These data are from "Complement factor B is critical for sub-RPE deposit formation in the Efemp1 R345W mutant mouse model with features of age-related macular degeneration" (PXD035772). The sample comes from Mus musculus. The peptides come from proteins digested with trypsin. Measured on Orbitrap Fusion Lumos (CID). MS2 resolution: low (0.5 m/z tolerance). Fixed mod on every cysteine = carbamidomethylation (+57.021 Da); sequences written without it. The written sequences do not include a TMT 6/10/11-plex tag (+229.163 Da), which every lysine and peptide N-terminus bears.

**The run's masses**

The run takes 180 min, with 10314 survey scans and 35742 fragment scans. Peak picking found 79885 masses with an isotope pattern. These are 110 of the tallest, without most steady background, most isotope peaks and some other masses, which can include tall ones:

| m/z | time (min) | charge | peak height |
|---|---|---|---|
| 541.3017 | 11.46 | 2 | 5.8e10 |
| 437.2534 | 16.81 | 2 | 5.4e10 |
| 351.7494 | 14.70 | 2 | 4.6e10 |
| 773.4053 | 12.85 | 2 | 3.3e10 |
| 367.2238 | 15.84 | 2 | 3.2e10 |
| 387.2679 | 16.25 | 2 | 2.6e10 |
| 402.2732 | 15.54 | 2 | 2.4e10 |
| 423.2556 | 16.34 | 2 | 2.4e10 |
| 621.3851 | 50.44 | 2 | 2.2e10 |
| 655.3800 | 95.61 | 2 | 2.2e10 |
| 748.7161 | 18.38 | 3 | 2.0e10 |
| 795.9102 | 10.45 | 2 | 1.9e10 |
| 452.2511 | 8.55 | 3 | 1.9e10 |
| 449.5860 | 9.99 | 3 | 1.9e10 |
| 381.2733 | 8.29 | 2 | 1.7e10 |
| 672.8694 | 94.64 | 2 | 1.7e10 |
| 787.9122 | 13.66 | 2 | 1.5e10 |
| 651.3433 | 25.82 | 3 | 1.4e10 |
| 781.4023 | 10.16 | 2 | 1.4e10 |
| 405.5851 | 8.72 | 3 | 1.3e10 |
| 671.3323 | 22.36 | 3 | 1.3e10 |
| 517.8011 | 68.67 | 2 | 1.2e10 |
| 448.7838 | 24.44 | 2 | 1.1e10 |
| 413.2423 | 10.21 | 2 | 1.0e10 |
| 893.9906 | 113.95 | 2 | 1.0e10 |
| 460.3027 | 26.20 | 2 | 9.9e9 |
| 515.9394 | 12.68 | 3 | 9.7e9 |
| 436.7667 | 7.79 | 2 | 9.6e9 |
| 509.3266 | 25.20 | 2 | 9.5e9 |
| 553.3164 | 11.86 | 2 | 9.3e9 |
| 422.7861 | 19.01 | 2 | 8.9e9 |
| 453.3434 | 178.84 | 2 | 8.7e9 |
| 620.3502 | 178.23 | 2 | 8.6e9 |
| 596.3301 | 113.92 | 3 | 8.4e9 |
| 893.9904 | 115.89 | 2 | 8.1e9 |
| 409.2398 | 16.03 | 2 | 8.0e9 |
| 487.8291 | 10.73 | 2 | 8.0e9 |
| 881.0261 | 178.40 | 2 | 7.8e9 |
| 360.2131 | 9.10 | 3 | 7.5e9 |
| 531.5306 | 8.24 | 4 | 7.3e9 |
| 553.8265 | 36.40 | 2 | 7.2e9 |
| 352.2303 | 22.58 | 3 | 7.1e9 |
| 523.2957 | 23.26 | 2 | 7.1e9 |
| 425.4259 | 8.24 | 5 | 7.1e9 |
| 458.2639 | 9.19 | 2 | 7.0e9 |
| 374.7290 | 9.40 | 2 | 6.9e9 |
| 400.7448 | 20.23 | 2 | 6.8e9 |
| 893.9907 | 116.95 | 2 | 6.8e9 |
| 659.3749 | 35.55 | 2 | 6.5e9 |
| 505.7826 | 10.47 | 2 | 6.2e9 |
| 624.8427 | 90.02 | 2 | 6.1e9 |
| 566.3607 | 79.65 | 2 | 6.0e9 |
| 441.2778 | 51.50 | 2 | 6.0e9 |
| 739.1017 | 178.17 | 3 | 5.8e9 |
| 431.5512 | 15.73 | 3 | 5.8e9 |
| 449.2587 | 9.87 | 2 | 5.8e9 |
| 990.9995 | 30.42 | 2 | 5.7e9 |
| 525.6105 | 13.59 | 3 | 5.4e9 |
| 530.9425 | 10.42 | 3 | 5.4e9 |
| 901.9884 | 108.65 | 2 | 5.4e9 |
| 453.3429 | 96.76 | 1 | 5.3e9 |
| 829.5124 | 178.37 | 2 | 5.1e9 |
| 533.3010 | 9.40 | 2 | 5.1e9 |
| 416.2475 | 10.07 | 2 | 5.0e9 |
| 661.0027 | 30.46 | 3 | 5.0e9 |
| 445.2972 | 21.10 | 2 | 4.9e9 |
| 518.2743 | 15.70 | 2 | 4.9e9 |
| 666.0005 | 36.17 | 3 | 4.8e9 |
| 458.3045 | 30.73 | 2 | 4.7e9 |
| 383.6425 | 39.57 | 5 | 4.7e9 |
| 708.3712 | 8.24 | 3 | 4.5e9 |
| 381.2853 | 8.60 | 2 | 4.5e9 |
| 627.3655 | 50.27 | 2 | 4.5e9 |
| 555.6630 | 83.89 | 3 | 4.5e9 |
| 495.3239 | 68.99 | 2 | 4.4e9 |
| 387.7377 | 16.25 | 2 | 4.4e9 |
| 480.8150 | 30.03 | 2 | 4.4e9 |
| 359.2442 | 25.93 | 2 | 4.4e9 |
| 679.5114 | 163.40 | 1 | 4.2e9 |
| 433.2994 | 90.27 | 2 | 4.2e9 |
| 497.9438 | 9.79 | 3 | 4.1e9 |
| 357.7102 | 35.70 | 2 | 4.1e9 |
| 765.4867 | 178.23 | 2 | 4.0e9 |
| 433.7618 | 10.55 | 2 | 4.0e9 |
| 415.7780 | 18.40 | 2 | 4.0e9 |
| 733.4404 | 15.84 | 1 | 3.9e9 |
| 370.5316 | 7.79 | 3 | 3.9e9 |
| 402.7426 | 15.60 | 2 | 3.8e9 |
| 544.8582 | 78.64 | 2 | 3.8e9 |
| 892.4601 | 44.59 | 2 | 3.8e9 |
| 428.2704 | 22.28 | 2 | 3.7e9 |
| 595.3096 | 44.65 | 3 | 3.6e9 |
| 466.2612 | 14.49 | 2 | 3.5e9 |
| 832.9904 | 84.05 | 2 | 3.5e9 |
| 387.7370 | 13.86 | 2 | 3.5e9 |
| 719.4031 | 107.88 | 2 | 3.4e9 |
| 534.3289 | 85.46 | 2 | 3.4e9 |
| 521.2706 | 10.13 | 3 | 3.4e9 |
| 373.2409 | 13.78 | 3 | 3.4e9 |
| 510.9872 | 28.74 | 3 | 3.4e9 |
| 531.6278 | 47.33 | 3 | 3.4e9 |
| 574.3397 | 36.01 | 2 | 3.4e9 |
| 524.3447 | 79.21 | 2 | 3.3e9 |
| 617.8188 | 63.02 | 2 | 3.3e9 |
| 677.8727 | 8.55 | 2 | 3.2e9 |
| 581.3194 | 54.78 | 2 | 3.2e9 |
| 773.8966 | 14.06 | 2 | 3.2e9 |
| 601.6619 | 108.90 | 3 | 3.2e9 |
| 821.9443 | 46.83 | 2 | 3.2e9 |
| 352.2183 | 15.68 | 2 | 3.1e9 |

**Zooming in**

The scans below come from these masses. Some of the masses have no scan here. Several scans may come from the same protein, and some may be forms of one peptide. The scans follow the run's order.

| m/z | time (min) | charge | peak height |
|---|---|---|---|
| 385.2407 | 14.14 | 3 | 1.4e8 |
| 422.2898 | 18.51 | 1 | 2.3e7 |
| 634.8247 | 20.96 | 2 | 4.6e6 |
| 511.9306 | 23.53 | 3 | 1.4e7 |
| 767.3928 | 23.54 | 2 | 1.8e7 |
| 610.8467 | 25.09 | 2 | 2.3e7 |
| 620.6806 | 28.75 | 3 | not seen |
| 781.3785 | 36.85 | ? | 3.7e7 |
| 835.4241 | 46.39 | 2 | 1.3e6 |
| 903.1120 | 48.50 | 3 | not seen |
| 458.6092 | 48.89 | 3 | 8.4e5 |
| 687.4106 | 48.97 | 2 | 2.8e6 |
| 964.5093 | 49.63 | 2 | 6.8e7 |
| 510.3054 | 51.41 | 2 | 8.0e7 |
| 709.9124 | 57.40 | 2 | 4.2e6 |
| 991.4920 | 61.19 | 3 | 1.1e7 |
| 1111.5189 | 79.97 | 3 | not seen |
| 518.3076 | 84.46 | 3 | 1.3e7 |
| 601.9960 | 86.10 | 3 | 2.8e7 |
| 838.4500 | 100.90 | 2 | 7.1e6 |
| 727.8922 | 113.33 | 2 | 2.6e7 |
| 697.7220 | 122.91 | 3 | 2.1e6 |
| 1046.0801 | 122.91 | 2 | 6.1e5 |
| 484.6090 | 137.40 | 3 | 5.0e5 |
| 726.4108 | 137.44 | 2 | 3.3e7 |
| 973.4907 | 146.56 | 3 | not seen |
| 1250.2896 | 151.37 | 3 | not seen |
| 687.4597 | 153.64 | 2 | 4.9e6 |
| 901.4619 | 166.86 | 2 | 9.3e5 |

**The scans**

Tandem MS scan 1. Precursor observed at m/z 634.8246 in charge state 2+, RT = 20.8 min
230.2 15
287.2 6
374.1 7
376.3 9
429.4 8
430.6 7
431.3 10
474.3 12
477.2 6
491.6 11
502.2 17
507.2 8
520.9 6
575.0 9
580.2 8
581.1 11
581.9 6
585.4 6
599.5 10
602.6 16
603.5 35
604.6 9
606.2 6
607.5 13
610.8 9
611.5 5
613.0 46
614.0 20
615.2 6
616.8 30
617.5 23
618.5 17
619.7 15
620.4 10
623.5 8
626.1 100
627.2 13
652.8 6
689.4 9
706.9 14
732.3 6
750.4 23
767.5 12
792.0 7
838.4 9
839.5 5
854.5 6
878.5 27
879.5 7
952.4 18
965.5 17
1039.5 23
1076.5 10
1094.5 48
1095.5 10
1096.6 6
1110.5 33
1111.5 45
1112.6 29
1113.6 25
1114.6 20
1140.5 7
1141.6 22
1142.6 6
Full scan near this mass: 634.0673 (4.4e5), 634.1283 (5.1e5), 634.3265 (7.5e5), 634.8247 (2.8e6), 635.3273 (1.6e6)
Assignment: SNATFQSER, 0.99
Assigned peaks:
287.2 y2-NH3
374.1 y3-NH3
431.3 b2
474.3 a3
477.2 y8^2+
502.2 b3
585.4 b4-H2O
603.5 b4
604.6 b4 M+1
626.1 precursor-H2O^2+
732.3 b5-H2O
750.4 b5
767.5 y6
838.4 y7
839.5 y7 M+1
878.5 b6
879.5 b6 M+1
952.4 y8
965.5 b7
1076.5 b8-H2O
1094.5 b8
1095.5 b8 M+1

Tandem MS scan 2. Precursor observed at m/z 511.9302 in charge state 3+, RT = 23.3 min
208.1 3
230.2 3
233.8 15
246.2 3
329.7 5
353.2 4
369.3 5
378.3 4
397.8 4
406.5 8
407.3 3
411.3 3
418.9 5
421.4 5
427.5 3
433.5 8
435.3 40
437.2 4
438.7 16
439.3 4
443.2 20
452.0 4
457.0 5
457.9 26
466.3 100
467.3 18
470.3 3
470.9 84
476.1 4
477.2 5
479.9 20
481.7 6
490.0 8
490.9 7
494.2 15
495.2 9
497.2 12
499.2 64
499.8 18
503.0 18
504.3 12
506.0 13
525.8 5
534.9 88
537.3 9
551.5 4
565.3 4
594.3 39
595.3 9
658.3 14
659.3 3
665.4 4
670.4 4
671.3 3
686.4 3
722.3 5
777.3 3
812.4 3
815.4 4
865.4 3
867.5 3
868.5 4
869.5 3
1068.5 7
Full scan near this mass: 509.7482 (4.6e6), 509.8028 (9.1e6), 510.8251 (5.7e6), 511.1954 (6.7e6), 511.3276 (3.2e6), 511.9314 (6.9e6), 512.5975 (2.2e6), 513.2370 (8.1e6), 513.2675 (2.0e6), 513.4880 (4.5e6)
Assignment: GGCPGPGGAGAPPPR, 0.99
Assigned peaks:
233.8 y4^2+
369.3 y3
406.5 b7^2+
435.3 b8^2+
438.7 y10^2+
466.3 y4
470.9 b9^2+
499.2 b10^2+
504.3 b3
506.0 precursor-H2O^3+
525.8 b11-H2O^2+
534.9 b11^2+
537.3 y5
594.3 y6
595.3 y6 M+1
658.3 b5
659.3 b5 M+1
665.4 y7
722.3 y8
812.4 b7
1068.5 b11

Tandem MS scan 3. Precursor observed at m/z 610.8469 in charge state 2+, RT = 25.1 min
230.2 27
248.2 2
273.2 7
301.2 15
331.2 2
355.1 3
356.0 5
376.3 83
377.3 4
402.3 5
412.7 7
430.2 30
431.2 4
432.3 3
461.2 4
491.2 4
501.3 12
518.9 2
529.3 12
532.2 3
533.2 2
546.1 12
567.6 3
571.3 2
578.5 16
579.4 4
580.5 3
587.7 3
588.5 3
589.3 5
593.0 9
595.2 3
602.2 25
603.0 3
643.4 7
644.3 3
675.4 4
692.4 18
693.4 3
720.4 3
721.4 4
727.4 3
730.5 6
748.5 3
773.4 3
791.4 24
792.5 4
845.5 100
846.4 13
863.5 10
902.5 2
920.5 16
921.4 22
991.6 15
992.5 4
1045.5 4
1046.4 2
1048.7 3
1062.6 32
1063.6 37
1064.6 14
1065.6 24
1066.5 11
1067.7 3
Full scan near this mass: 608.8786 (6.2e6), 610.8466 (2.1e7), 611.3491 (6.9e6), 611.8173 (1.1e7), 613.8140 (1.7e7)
Assignment: AEVNSDK, 0.99
Assigned peaks:
273.2 a1
301.2 b1
376.3 y1
377.3 y1 M+1
402.3 a2
430.2 b2
431.2 b2 M+1
491.2 y2
501.3 a3
529.3 b3
602.2 precursor-H2O^2+
643.4 b4
644.3 b4 M+1
675.4 y4-NH3
692.4 y4
693.4 y4 M+1
730.5 b5
773.4 y5-H2O
791.4 y5
792.5 y5 M+1
845.5 b6
846.4 b6 M+1
902.5 y6-H2O
920.5 y6

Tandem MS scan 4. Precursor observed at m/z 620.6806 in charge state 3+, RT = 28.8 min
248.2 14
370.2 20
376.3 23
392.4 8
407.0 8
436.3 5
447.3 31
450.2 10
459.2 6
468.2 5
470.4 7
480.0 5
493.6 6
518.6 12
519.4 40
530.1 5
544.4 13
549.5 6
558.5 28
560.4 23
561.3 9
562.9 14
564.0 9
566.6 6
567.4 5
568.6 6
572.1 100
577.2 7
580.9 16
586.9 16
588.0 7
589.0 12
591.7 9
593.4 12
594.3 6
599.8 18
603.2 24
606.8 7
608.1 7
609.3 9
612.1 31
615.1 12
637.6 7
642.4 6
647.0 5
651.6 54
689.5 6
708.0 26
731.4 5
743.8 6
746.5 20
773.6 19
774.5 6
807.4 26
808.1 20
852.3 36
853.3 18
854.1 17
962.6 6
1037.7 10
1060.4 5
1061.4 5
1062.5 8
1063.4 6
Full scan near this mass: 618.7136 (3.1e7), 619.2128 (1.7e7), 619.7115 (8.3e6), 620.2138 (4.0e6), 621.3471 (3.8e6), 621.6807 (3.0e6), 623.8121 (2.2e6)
Assignment: no confident match

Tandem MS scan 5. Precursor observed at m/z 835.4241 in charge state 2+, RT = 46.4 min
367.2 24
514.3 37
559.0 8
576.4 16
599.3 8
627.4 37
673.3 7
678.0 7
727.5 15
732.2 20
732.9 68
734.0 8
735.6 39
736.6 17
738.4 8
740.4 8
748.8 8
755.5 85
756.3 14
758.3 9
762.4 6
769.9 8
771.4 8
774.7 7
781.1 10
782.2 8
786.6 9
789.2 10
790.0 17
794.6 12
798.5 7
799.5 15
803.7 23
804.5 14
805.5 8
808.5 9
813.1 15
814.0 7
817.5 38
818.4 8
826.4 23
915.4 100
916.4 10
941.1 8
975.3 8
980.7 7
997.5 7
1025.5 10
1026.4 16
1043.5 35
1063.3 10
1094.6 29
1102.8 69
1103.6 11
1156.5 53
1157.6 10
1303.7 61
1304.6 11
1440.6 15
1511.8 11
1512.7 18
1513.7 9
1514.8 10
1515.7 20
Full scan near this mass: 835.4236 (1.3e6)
Assignment: HFIQPQNPCGSR, 0.99
Assigned peaks:
367.2 b1
514.3 b2
576.4 y5
599.3 a3
627.4 b3
673.3 y6-NH3
727.5 a4
738.4 b4-NH3
755.5 b4
756.3 b4 M+1
826.4 precursor-H2O^2+
915.4 y8
916.4 y8 M+1
980.7 b6
1025.5 y9-H2O
1026.4 y9-NH3
1043.5 y9
1094.6 b7
1156.5 y10
1157.6 y10 M+1
1303.7 y11
1304.6 y11 M+1

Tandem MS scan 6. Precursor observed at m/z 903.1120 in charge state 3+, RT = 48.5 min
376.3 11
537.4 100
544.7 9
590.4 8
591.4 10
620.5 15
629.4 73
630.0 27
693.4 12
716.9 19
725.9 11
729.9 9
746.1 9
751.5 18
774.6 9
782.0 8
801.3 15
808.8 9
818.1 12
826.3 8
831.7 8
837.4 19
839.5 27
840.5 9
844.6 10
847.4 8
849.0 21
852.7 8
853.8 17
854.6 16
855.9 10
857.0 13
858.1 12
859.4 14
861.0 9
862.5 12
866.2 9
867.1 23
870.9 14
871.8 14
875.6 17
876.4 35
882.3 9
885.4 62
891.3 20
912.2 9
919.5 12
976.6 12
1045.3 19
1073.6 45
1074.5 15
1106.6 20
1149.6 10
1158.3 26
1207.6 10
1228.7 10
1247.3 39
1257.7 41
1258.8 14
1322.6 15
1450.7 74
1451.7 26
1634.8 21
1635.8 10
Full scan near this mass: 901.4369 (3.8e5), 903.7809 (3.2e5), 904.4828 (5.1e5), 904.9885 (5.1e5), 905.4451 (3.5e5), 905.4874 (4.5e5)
Assignment: STTATGQTETDQPSPGPACTNK, 0.99
Assigned peaks:
376.3 y1
537.4 y8^2+
590.4 b4
591.4 y3
629.4 y10^2+
693.4 y11^2+
716.9 b12-H2O^2+
725.9 b12^2+
751.5 y4
774.6 b13^2+
801.3 y13^2+
818.1 b14^2+
866.2 y14^2+
876.4 b7
919.5 y6
976.6 y7
1073.6 y8
1074.5 y8 M+1
1106.6 b9
1207.6 b10
1257.7 y10
1258.8 y10 M+1
1322.6 b11
1450.7 b12
1451.7 b12 M+1
1634.8 b14
1635.8 b14 M+1

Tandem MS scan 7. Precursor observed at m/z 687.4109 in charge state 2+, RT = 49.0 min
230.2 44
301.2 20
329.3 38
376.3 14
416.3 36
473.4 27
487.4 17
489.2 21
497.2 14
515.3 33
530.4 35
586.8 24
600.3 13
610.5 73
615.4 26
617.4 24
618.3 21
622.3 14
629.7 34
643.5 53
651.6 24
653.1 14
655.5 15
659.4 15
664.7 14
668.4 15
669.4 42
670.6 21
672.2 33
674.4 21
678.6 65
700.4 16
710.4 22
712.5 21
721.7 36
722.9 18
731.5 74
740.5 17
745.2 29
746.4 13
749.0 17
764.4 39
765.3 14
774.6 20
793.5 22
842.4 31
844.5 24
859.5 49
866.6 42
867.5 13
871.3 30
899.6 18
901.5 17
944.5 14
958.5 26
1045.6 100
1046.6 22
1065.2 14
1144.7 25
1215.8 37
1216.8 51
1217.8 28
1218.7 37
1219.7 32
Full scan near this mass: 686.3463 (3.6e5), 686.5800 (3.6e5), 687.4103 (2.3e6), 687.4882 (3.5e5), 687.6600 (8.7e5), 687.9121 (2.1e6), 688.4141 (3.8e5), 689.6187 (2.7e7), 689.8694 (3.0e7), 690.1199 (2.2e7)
Assignment: VSVQGGSGPK, 0.99
Assigned peaks:
301.2 a1
329.3 b1
376.3 y1
416.3 b2
473.4 y2
487.4 a3
515.3 b3
530.4 y3
615.4 a4
617.4 y4
643.5 b4
674.4 y5
678.6 precursor-H2O^2+
700.4 b5
731.5 y6
740.5 b6-NH3
844.5 b7
859.5 y7
901.5 b8
958.5 y8
1045.6 y9
1046.6 y9 M+1

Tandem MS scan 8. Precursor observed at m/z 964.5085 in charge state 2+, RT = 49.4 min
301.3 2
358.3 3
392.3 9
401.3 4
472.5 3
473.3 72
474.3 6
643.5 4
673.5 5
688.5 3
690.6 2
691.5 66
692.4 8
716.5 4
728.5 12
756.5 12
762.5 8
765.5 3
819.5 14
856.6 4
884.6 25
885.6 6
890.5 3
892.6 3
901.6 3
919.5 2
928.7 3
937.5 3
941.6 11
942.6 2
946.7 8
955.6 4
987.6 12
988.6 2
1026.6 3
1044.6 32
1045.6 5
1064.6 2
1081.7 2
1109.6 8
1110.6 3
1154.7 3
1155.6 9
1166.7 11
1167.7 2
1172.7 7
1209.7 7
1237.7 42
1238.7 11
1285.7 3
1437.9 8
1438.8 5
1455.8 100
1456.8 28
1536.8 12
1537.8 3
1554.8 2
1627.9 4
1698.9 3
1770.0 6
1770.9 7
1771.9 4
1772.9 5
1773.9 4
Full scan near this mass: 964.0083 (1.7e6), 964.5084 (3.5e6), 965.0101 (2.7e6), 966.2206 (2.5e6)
Assignment: AGDP[Oxidation]GLQGP[Oxidation]AGAP[Oxidation]GEK, 0.40
Assigned peaks:
301.3 b1
358.3 b2
473.3 b3
474.3 b3 M+1
756.5 b6
884.6 b7
885.6 b7 M+1
941.6 b8
942.6 b8 M+1
955.6 precursor-H2O^2+
987.6 y8
988.6 y8 M+1
1044.6 y9
1045.6 y9 M+1
1155.6 y10-NH3
1172.7 y10
1285.7 y11
1437.9 y13-H2O
1455.8 y13
1456.8 y13 M+1
1627.9 y15

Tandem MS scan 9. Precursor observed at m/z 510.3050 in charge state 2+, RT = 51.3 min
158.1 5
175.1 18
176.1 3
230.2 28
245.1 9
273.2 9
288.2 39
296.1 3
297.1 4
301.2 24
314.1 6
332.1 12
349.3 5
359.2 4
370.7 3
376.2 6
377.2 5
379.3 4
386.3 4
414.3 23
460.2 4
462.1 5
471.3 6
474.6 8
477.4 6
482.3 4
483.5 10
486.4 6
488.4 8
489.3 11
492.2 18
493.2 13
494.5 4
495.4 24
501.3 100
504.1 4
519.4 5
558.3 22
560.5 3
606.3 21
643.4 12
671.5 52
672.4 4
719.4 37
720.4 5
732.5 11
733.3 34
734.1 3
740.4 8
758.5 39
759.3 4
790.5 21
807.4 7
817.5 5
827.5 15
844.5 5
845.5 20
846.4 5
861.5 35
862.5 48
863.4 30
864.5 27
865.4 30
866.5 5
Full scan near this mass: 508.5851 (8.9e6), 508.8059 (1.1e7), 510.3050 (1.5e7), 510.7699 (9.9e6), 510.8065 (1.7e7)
Assignment: ALSGLSSR, 0.99
Assigned peaks:
158.1 y1-NH3
175.1 y1
245.1 y2-NH3
273.2 a1
301.2 b1
332.1 y3-NH3
349.3 y3
386.3 a2
414.3 b2
519.4 y5
558.3 b4
606.3 y6
643.4 a5
671.5 b5
672.4 b5 M+1
719.4 y7
720.4 y7 M+1
740.4 b6-H2O
758.5 b6
759.3 b6 M+1
817.5 a7
827.5 b7-H2O
845.5 b7
846.4 b7 M+1

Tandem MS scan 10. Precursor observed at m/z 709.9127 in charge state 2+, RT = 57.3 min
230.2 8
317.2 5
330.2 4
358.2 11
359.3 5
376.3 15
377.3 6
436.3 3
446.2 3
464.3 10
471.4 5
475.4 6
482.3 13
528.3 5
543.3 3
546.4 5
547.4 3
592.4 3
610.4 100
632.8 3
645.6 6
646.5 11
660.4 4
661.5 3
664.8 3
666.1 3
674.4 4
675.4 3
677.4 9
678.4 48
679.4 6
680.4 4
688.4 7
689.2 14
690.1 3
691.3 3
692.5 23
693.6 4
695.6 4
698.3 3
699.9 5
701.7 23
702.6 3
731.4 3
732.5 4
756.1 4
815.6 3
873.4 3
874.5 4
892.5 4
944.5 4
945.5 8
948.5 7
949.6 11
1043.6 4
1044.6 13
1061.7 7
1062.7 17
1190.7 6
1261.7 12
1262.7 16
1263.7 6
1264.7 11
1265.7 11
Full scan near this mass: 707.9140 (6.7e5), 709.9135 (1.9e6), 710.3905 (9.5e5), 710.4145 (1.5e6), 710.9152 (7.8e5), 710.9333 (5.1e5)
Assignment: QLGCGQAVK, 0.99
Assigned peaks:
330.2 a1
358.2 b1
376.3 y1
446.2 y6^2+
471.4 b2
475.4 y2
546.4 y3
674.4 y4
688.4 b4
701.7 precursor-NH3^2+
731.4 y5
873.4 b6
874.5 y6-NH3
944.5 b7
948.5 y7
1044.6 y8-NH3
1061.7 y8

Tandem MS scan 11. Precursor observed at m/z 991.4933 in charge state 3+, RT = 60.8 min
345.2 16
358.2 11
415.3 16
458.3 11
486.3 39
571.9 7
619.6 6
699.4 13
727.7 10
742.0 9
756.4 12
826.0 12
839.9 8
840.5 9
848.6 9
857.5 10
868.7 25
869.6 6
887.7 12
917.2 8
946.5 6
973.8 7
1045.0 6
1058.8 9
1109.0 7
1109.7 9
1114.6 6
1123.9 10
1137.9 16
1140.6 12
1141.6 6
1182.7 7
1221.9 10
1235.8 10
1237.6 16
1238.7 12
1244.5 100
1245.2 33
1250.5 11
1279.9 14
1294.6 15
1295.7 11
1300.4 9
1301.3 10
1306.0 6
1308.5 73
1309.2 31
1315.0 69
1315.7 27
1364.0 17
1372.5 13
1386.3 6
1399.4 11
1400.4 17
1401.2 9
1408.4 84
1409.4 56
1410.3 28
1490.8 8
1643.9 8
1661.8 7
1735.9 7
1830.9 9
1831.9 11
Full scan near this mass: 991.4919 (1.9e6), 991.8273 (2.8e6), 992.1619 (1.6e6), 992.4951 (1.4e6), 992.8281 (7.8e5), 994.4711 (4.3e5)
Assignment: QGAP[Oxidation]GASGDRGP[Oxidation]P[Oxidation]GPVGPP[Oxidation]GLTGPAGEP[Oxidation]GR, 0.65
Assigned peaks:
345.2 y3
358.2 b1
415.3 b2
458.3 a3
486.3 b3
571.9 b10^2+
619.6 y13^2+
699.4 y7
742.0 b14^2+
756.4 y8
839.9 b16^2+
857.5 y9
868.7 b17^2+
887.7 y19^2+
917.2 b18^2+
973.8 b19^2+
1058.8 b21^2+
1109.0 b22^2+
1123.9 y24^2+
1137.9 b23^2+
1140.6 y12
1141.6 y12 M+1
1182.7 b11-NH3
1221.9 b25^2+
1237.6 y13
1238.7 y13 M+1
1244.5 y27^2+
1250.5 b26^2+
1279.9 y28^2+
1294.6 y14
1308.5 y29^2+
1315.0 b27^2+
1490.8 y16
1643.9 y18-NH3
1661.8 b16-NH3
1735.9 b17
1830.9 y20
1831.9 y20 M+1

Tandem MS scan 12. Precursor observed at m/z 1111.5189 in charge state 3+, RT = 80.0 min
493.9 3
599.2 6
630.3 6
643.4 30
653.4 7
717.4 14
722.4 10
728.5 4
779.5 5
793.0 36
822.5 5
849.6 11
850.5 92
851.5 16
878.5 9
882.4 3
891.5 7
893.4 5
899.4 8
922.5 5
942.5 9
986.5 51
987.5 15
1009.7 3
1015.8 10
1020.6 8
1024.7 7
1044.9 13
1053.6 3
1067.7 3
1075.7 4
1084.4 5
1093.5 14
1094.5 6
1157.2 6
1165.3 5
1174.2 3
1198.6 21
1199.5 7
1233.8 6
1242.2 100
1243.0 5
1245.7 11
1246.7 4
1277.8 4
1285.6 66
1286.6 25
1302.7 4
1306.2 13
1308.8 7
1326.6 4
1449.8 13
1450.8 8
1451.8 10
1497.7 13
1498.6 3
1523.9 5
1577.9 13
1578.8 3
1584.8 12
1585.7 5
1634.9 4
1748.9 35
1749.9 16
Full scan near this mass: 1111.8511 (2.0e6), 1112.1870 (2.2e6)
Assignment: GPP[Oxidation]GPAGAP[Oxidation]GPQGFQGNP[Oxidation]GEP[Oxidation]GEP[Oxidation]GVSGPMGP[Oxidation]R, 0.30
Assigned peaks:
493.9 y10^2+
630.3 y6
643.4 y13^2+
717.4 y7
722.4 b6
779.5 b7
793.0 y16^2+
822.5 a8
850.5 b8
851.5 b8 M+1
878.5 y18^2+
922.5 b18-H2O^2+
942.5 y19^2+
986.5 y10
987.5 y10 M+1
1015.8 b20-H2O^2+ or y20^2+
1020.6 b10
1024.7 b20^2+
1044.9 y21^2+
1157.2 y23^2+
1174.2 b23^2+
1242.2 y25^2+
1245.7 b12
1246.7 b12 M+1
1277.8 y26^2+
1285.6 y13
1286.6 y13 M+1
1302.7 b13
1306.2 y27^2+
1308.8 b26^2+
1449.8 b14
1450.8 b14 M+1
1577.9 b15
1578.8 b15 M+1
1584.8 y16
1585.7 y16 M+1
1634.9 b16
1748.9 b17
1749.9 b17 M+1

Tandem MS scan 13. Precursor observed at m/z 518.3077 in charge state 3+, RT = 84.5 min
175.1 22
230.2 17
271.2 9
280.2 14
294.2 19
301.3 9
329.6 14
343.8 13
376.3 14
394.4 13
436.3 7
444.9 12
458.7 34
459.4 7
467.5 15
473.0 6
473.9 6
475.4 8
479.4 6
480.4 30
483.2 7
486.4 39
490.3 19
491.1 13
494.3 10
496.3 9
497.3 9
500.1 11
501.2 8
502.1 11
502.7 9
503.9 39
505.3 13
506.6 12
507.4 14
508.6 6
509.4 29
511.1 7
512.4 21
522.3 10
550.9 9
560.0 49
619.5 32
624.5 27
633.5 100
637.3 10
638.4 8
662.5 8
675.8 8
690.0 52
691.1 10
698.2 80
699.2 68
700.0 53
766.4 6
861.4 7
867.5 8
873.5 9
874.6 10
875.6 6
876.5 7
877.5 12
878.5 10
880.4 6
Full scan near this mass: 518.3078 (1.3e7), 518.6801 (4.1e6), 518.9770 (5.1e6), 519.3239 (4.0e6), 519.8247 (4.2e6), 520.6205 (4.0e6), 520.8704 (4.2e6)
Assignment: KVTEDSFIR, 0.99
Assigned peaks:
175.1 y1
271.2 y2-NH3
294.2 b1^2+
343.8 b2^2+
394.4 b3^2+
458.7 b4^2+
507.4 b5-H2O^2+
512.4 precursor-H2O^3+
522.3 y4
550.9 b6-H2O^2+
560.0 b6^2+
624.5 b7-H2O^2+
633.5 b7^2+
637.3 y5
690.0 b8^2+
766.4 y6
867.5 y7

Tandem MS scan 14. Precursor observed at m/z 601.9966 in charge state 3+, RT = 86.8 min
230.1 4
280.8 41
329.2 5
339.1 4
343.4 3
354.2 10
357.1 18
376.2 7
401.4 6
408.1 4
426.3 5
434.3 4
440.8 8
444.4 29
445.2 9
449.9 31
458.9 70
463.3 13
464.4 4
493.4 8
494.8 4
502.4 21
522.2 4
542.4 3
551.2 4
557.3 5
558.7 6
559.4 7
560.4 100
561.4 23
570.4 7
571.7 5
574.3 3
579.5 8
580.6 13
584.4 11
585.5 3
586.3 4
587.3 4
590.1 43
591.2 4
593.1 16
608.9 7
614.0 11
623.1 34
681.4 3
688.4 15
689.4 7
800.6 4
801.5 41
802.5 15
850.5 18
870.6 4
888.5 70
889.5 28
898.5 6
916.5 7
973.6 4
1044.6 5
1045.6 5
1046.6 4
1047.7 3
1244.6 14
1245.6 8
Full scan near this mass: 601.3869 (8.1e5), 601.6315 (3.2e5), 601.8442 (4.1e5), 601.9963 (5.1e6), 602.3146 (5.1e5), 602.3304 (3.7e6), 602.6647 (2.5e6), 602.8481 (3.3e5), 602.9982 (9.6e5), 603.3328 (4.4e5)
Assignment: TEEVLSPDGSPSK, 0.99
Assigned peaks:
280.8 y3^2+
376.2 y1
449.9 y7-H2O^2+
458.9 y7^2+
463.3 y2
464.4 y2 M+1
493.4 b7^2+ or y8-H2O^2+
502.4 y8^2+
560.4 y3
561.4 y3 M+1
570.4 b9-H2O^2+
579.5 b9^2+
614.0 b10-H2O^2+
623.1 b10^2+
688.4 b4
689.4 b4 M+1
801.5 b5
802.5 b5 M+1
870.6 b6-H2O
888.5 b6
889.5 b6 M+1
916.5 y7
1244.6 b10
1245.6 b10 M+1

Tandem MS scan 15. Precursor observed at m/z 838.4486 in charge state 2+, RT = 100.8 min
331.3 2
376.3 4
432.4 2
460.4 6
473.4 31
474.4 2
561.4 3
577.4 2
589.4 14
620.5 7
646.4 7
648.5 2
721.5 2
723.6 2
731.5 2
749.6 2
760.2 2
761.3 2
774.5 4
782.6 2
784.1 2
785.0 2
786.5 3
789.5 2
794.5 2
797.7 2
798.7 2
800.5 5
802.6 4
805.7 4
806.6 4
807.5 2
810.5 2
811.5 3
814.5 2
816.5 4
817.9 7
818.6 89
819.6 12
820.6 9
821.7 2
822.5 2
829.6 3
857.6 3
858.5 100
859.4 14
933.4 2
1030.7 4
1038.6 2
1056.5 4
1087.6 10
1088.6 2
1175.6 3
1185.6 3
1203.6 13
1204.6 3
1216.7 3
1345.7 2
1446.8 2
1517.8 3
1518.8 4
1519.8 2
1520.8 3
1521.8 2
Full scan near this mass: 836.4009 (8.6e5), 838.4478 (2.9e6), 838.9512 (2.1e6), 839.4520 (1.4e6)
Assignment: TEEGPDPTFPK, 0.99
Assigned peaks:
331.3 b1
376.3 y1
432.4 a2
460.4 b2
473.4 y2
474.4 y2 M+1
561.4 a3
589.4 b3
620.5 y3
646.4 b4
721.5 y4
800.5 y5-H2O
818.6 y5
819.6 y5 M+1
829.6 precursor-H2O^2+
858.5 b6
859.4 b6 M+1
1030.7 y7
1038.6 b8-H2O
1056.5 b8
1087.6 y8
1088.6 y8 M+1
1175.6 a9
1185.6 b9-H2O
1203.6 b9
1204.6 b9 M+1
1216.7 y9

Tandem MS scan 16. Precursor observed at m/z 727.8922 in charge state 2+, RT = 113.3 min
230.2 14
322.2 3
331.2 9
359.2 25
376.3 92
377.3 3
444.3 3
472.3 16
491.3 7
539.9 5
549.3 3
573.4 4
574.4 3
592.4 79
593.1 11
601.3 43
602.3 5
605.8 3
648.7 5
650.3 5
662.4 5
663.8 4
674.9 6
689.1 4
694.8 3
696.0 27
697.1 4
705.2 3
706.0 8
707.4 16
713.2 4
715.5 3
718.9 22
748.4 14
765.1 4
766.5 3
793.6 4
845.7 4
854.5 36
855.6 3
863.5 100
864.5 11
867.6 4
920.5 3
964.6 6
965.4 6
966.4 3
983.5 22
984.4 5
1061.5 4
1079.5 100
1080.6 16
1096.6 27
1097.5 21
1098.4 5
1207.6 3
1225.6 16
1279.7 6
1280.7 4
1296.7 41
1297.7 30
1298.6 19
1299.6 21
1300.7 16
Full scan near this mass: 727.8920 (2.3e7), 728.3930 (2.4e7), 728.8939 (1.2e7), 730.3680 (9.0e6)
Assignment: ELEFDTDK, 0.99
Assigned peaks:
331.2 a1
359.2 b1
376.3 y1
377.3 y1 M+1
444.3 a2
472.3 b2
491.3 y2
573.4 a3
592.4 y3
601.3 b3
602.3 b3 M+1
707.4 y4
718.9 precursor-H2O^2+
748.4 b4
854.5 y5
855.6 y5 M+1
863.5 b5
864.5 b5 M+1
964.6 b6
965.4 y6-H2O
983.5 y6
984.4 y6 M+1
1061.5 b7-H2O
1079.5 b7
1080.6 b7 M+1
1096.6 y7
1097.5 y7 M+1

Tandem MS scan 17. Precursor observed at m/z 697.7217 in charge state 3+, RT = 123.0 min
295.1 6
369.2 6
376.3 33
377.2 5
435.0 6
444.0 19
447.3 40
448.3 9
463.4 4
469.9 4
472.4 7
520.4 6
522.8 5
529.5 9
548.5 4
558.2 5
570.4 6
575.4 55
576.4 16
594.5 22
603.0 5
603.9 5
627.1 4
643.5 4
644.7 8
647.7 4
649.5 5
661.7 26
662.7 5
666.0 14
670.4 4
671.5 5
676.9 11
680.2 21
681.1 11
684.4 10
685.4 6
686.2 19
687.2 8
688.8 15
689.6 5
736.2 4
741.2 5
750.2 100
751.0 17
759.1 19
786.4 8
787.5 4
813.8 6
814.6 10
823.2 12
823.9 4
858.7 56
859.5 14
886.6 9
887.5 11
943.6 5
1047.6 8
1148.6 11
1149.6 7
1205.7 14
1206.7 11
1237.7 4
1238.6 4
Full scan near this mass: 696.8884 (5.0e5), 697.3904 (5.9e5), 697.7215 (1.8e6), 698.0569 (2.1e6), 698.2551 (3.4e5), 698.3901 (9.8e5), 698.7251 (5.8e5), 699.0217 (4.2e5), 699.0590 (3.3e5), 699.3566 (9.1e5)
Assignment: IQVSETCTGPTLQAK, 0.99
Assigned peaks:
376.3 y1
377.2 y1 M+1
444.0 y6^2+
447.3 y2
448.3 y2 M+1
472.4 y7^2+
522.8 y8^2+
570.4 b3
575.4 y3
576.4 y3 M+1
594.5 b9-H2O^2+ or y9-NH3^2+
603.0 y9^2+
671.5 y4-NH3
750.2 b12-H2O^2+
759.1 b12^2+
786.4 b5
787.5 b5 M+1
823.2 b13^2+
858.7 b14^2+
886.6 y6
887.5 b6
943.6 y7
1047.6 b7
1148.6 b8
1149.6 b8 M+1
1205.7 b9
1206.7 b9 M+1

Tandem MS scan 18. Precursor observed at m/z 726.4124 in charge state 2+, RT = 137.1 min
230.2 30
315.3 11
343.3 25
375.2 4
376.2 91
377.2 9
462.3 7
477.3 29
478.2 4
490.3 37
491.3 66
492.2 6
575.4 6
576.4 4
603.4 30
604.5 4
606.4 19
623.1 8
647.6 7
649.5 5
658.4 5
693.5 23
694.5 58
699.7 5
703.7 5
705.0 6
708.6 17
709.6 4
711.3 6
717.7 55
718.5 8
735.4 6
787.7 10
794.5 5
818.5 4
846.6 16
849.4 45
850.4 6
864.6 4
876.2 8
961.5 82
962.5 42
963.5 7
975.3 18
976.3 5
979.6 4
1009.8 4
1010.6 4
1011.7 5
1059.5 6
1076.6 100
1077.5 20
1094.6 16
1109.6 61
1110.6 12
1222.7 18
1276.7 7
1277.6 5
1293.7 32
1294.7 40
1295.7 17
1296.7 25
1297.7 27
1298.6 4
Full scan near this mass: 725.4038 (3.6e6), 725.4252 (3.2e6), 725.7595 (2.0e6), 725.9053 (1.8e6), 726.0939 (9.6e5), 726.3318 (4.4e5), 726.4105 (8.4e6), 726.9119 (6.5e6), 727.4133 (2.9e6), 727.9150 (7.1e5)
Assignment: LFLNEDDK, 0.99
Assigned peaks:
315.3 a1
343.3 b1
376.2 y1
377.2 y1 M+1
462.3 a2
490.3 b2
491.3 y2
492.2 y2 M+1
575.4 a3
603.4 b3
604.5 b3 M+1
606.4 y3
717.7 precursor-H2O^2+
735.4 y4
818.5 a5
846.6 b5
849.4 y5
850.4 y5 M+1
961.5 b6
962.5 y6
963.5 y6 M+1
1059.5 b7-NH3
1076.6 b7
1077.5 b7 M+1
1109.6 y7
1110.6 y7 M+1

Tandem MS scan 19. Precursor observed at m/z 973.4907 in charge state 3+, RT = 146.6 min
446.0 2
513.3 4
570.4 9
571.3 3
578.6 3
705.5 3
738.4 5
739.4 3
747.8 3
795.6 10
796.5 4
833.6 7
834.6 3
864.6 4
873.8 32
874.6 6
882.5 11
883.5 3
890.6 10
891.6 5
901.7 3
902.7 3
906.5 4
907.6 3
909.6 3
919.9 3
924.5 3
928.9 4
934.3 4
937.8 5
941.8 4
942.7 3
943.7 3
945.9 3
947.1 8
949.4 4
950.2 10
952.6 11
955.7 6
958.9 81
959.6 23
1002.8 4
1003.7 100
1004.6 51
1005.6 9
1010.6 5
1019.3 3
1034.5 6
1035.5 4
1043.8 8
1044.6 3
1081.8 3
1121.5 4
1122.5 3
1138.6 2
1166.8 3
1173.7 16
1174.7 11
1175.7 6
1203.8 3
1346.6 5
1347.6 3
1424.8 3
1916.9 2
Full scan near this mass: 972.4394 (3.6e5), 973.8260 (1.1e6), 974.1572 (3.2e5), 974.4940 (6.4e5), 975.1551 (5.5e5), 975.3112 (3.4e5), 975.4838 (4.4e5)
Assignment: GFTGLQGLP[Oxidation]GPPGPSGDQGASGPAGPSGPR, 0.40
Assigned peaks:
513.3 y5
570.4 y6
571.3 y6 M+1
705.5 b5
738.4 y8
739.4 y8 M+1
795.6 y9
796.5 y9 M+1
873.8 y20^2+
882.5 y10
883.5 y10 M+1
890.6 b7
891.6 b7 M+1
950.2 y22-NH3^2+
958.9 y22^2+
1003.7 b8
1004.6 b8 M+1
1010.6 y12
1019.3 b20^2+
1043.8 y24^2+
1138.6 y13
1173.7 b10
1174.7 b10 M+1
1203.8 b25^2+
1424.8 b13

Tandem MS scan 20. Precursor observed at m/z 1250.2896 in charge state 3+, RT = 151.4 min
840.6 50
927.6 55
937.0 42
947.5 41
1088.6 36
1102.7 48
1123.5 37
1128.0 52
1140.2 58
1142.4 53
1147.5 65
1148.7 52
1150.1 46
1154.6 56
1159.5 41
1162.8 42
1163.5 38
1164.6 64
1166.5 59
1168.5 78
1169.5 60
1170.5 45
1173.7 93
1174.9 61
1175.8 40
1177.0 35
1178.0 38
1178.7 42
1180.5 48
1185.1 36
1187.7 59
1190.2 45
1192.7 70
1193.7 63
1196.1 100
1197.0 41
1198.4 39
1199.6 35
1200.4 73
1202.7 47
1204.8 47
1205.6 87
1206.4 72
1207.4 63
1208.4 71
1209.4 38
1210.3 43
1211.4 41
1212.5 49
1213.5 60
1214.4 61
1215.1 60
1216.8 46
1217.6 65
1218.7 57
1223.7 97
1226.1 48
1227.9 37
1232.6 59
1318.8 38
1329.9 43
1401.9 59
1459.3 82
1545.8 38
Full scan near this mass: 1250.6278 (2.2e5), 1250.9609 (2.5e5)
Assignment: ESSPSDDSITSPLSEDSQAGAEGVFVSPNKPR, 0.90
Assigned peaks:
840.6 y5
927.6 y6
937.0 y16^2+
947.5 b7
1102.7 y19^2+
1147.5 b9
1148.7 b9 M+1
1173.7 y8
1329.9 y10
1401.9 y25^2+
1459.3 y26^2+
1545.8 b13

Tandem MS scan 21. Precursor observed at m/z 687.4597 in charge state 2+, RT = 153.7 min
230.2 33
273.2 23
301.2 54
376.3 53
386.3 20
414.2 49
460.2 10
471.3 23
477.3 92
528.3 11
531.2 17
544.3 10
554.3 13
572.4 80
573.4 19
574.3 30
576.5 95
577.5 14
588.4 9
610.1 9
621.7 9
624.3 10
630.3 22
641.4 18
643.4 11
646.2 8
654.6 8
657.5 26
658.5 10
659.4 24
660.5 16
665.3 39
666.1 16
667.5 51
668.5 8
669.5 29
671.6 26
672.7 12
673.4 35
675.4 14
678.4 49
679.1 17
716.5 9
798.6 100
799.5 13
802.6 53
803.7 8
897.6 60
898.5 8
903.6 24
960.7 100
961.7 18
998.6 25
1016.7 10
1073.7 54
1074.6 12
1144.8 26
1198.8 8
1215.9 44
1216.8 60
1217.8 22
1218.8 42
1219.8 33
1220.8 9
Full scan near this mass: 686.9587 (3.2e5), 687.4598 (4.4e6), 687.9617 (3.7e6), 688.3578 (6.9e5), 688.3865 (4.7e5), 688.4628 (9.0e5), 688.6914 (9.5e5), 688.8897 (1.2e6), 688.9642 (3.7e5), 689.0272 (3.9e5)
Assignment: AIGTLIVTK, 0.99
Assigned peaks:
273.2 a1
301.2 b1
376.3 y1
386.3 a2
414.2 b2
471.3 b3
477.3 y2
554.3 b4-H2O
572.4 b4
573.4 b4 M+1
576.5 y3
577.5 y3 M+1
657.5 a5
667.5 b5-H2O
668.5 b5-H2O M+1
678.4 precursor-H2O^2+
798.6 b6
799.5 b6 M+1
802.6 y5
803.7 y5 M+1
897.6 b7
898.5 b7 M+1
903.6 y6
960.7 y7
961.7 y7 M+1
998.6 b8
1073.7 y8
1074.6 y8 M+1

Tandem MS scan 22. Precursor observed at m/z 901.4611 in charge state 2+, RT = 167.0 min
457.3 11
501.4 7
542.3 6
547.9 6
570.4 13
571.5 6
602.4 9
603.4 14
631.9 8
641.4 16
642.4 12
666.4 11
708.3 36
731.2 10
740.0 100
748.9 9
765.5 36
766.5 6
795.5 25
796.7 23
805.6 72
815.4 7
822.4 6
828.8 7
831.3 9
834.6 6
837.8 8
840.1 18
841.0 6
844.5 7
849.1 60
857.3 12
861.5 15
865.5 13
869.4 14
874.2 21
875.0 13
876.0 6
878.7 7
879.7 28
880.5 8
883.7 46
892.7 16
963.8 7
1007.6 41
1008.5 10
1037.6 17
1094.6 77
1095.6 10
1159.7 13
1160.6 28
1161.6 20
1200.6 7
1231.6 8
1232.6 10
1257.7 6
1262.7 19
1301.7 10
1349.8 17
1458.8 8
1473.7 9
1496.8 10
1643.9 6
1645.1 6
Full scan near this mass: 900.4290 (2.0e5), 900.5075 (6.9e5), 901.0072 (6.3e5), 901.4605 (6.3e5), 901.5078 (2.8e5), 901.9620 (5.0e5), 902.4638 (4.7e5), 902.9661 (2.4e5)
Assignment: VTATYNQSPASFLSS, 0.99
Assigned peaks:
501.4 b3
602.4 b4
708.3 y7
765.5 b5
766.5 b5 M+1
795.5 y8
861.5 b6-H2O
879.7 b6
880.5 b6 M+1
892.7 precursor-H2O^2+
1007.6 b7
1008.5 b7 M+1
1037.6 y10
1094.6 b8
1095.6 b8 M+1
1200.6 y11
1262.7 b10
1301.7 y12
1349.8 b11
1473.7 y14
1496.8 b12

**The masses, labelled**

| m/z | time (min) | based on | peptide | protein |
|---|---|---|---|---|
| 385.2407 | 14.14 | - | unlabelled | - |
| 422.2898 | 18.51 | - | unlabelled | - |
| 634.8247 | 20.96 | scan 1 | SNATFQSER | Gls |
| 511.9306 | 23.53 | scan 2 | GGCPGPGGAGAPPPR | Cds1 |
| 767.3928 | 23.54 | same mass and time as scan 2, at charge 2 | GGCPGPGGAGAPPPR | Cds1 |
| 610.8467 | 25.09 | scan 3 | AEVNSDK | Tgm1 |
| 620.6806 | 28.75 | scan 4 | unlabelled | - |
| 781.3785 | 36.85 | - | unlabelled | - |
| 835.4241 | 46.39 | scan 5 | HFIQPQNPCGSR | Myot |
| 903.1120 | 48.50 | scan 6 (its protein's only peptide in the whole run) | STTATGQTETDQPSPGPACTNK | Senp7 (rests on one peptide) |
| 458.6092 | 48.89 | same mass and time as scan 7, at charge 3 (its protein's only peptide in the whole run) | VSVQGGSGPK | Dgat1 (rests on one peptide) |
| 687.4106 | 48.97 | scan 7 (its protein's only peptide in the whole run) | VSVQGGSGPK | Dgat1 (rests on one peptide) |
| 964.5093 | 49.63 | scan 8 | AGDP[Oxidation]GLQGP[Oxidation]AGAP[Oxidation]GEK (only a guess) | Col2a1, if the peptide is right |
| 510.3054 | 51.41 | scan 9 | ALSGLSSR | Cds1 (or a close relative) |
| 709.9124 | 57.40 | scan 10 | QLGCGQAVK | Cd163 |
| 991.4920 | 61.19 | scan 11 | QGAP[Oxidation]GASGDRGP[Oxidation]P[Oxidation]GPVGPP[Oxidation]GLTGPAGEP[Oxidation]GR (uncertain) | Col2a1, if the peptide is right |
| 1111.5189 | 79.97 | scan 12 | GPP[Oxidation]GPAGAP[Oxidation]GPQGFQGNP[Oxidation]GEP[Oxidation]GEP[Oxidation]GVSGPMGP[Oxidation]R (only a guess) | Col2a1, if the peptide is right |
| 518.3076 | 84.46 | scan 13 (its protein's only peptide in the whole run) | KVTEDSFIR | Pde12 (rests on one peptide) |
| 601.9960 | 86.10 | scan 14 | TEEVLSPDGSPSK | Add3 |
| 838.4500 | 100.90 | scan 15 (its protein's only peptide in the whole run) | TEEGPDPTFPK | Col6a2 (rests on one peptide) |
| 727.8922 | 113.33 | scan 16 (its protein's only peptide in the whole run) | ELEFDTDK | Lamc2 (rests on one peptide) |
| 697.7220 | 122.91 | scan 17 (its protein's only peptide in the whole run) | IQVSETCTGPTLQAK | Pof1b (rests on one peptide) |
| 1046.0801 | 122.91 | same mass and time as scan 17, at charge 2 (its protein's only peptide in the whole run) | IQVSETCTGPTLQAK | Pof1b (rests on one peptide) |
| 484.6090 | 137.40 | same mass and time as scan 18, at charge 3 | LFLNEDDK | Gls |
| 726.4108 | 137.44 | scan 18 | LFLNEDDK | Gls |
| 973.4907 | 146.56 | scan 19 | GFTGLQGLP[Oxidation]GPPGPSGDQGASGPAGPSGPR (only a guess) | Col2a1, if the peptide is right |
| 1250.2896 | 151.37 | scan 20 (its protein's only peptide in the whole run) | ESSPSDDSITSPLSEDSQAGAEGVFVSPNKPR | Nhs (rests on one peptide) |
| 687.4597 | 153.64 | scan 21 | AIGTLIVTK | Tgm1 |
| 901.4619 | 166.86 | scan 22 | VTATYNQSPASFLSS | Myot |

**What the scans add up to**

- Scans 1 and 18: 2 peptides of Glutaminase kidney isoform, mitochondrial (Gls, D3Z7P3). These scans cover residues 326-333 and 379-387 of its 674 residues.
- Scans 2 and 9: 2 peptides of Phosphatidate cytidylyltransferase 1 (Cds1, P98191). These scans cover residues 8-22 and 75-82 of its 461 residues. 1 of the peptides could also come from a close relative.
- Scans 3 and 21: 2 peptides of Protein-glutamine gamma-glutamyltransferase K (Tgm1, Q9JLF6). These scans cover residues 495-501 and 521-529 of its 815 residues.
- Scans 5 and 22: 2 peptides of Myotilin (Myot, Q9JIF9). These scans cover residues 9-20 and 84-98 of its 496 residues.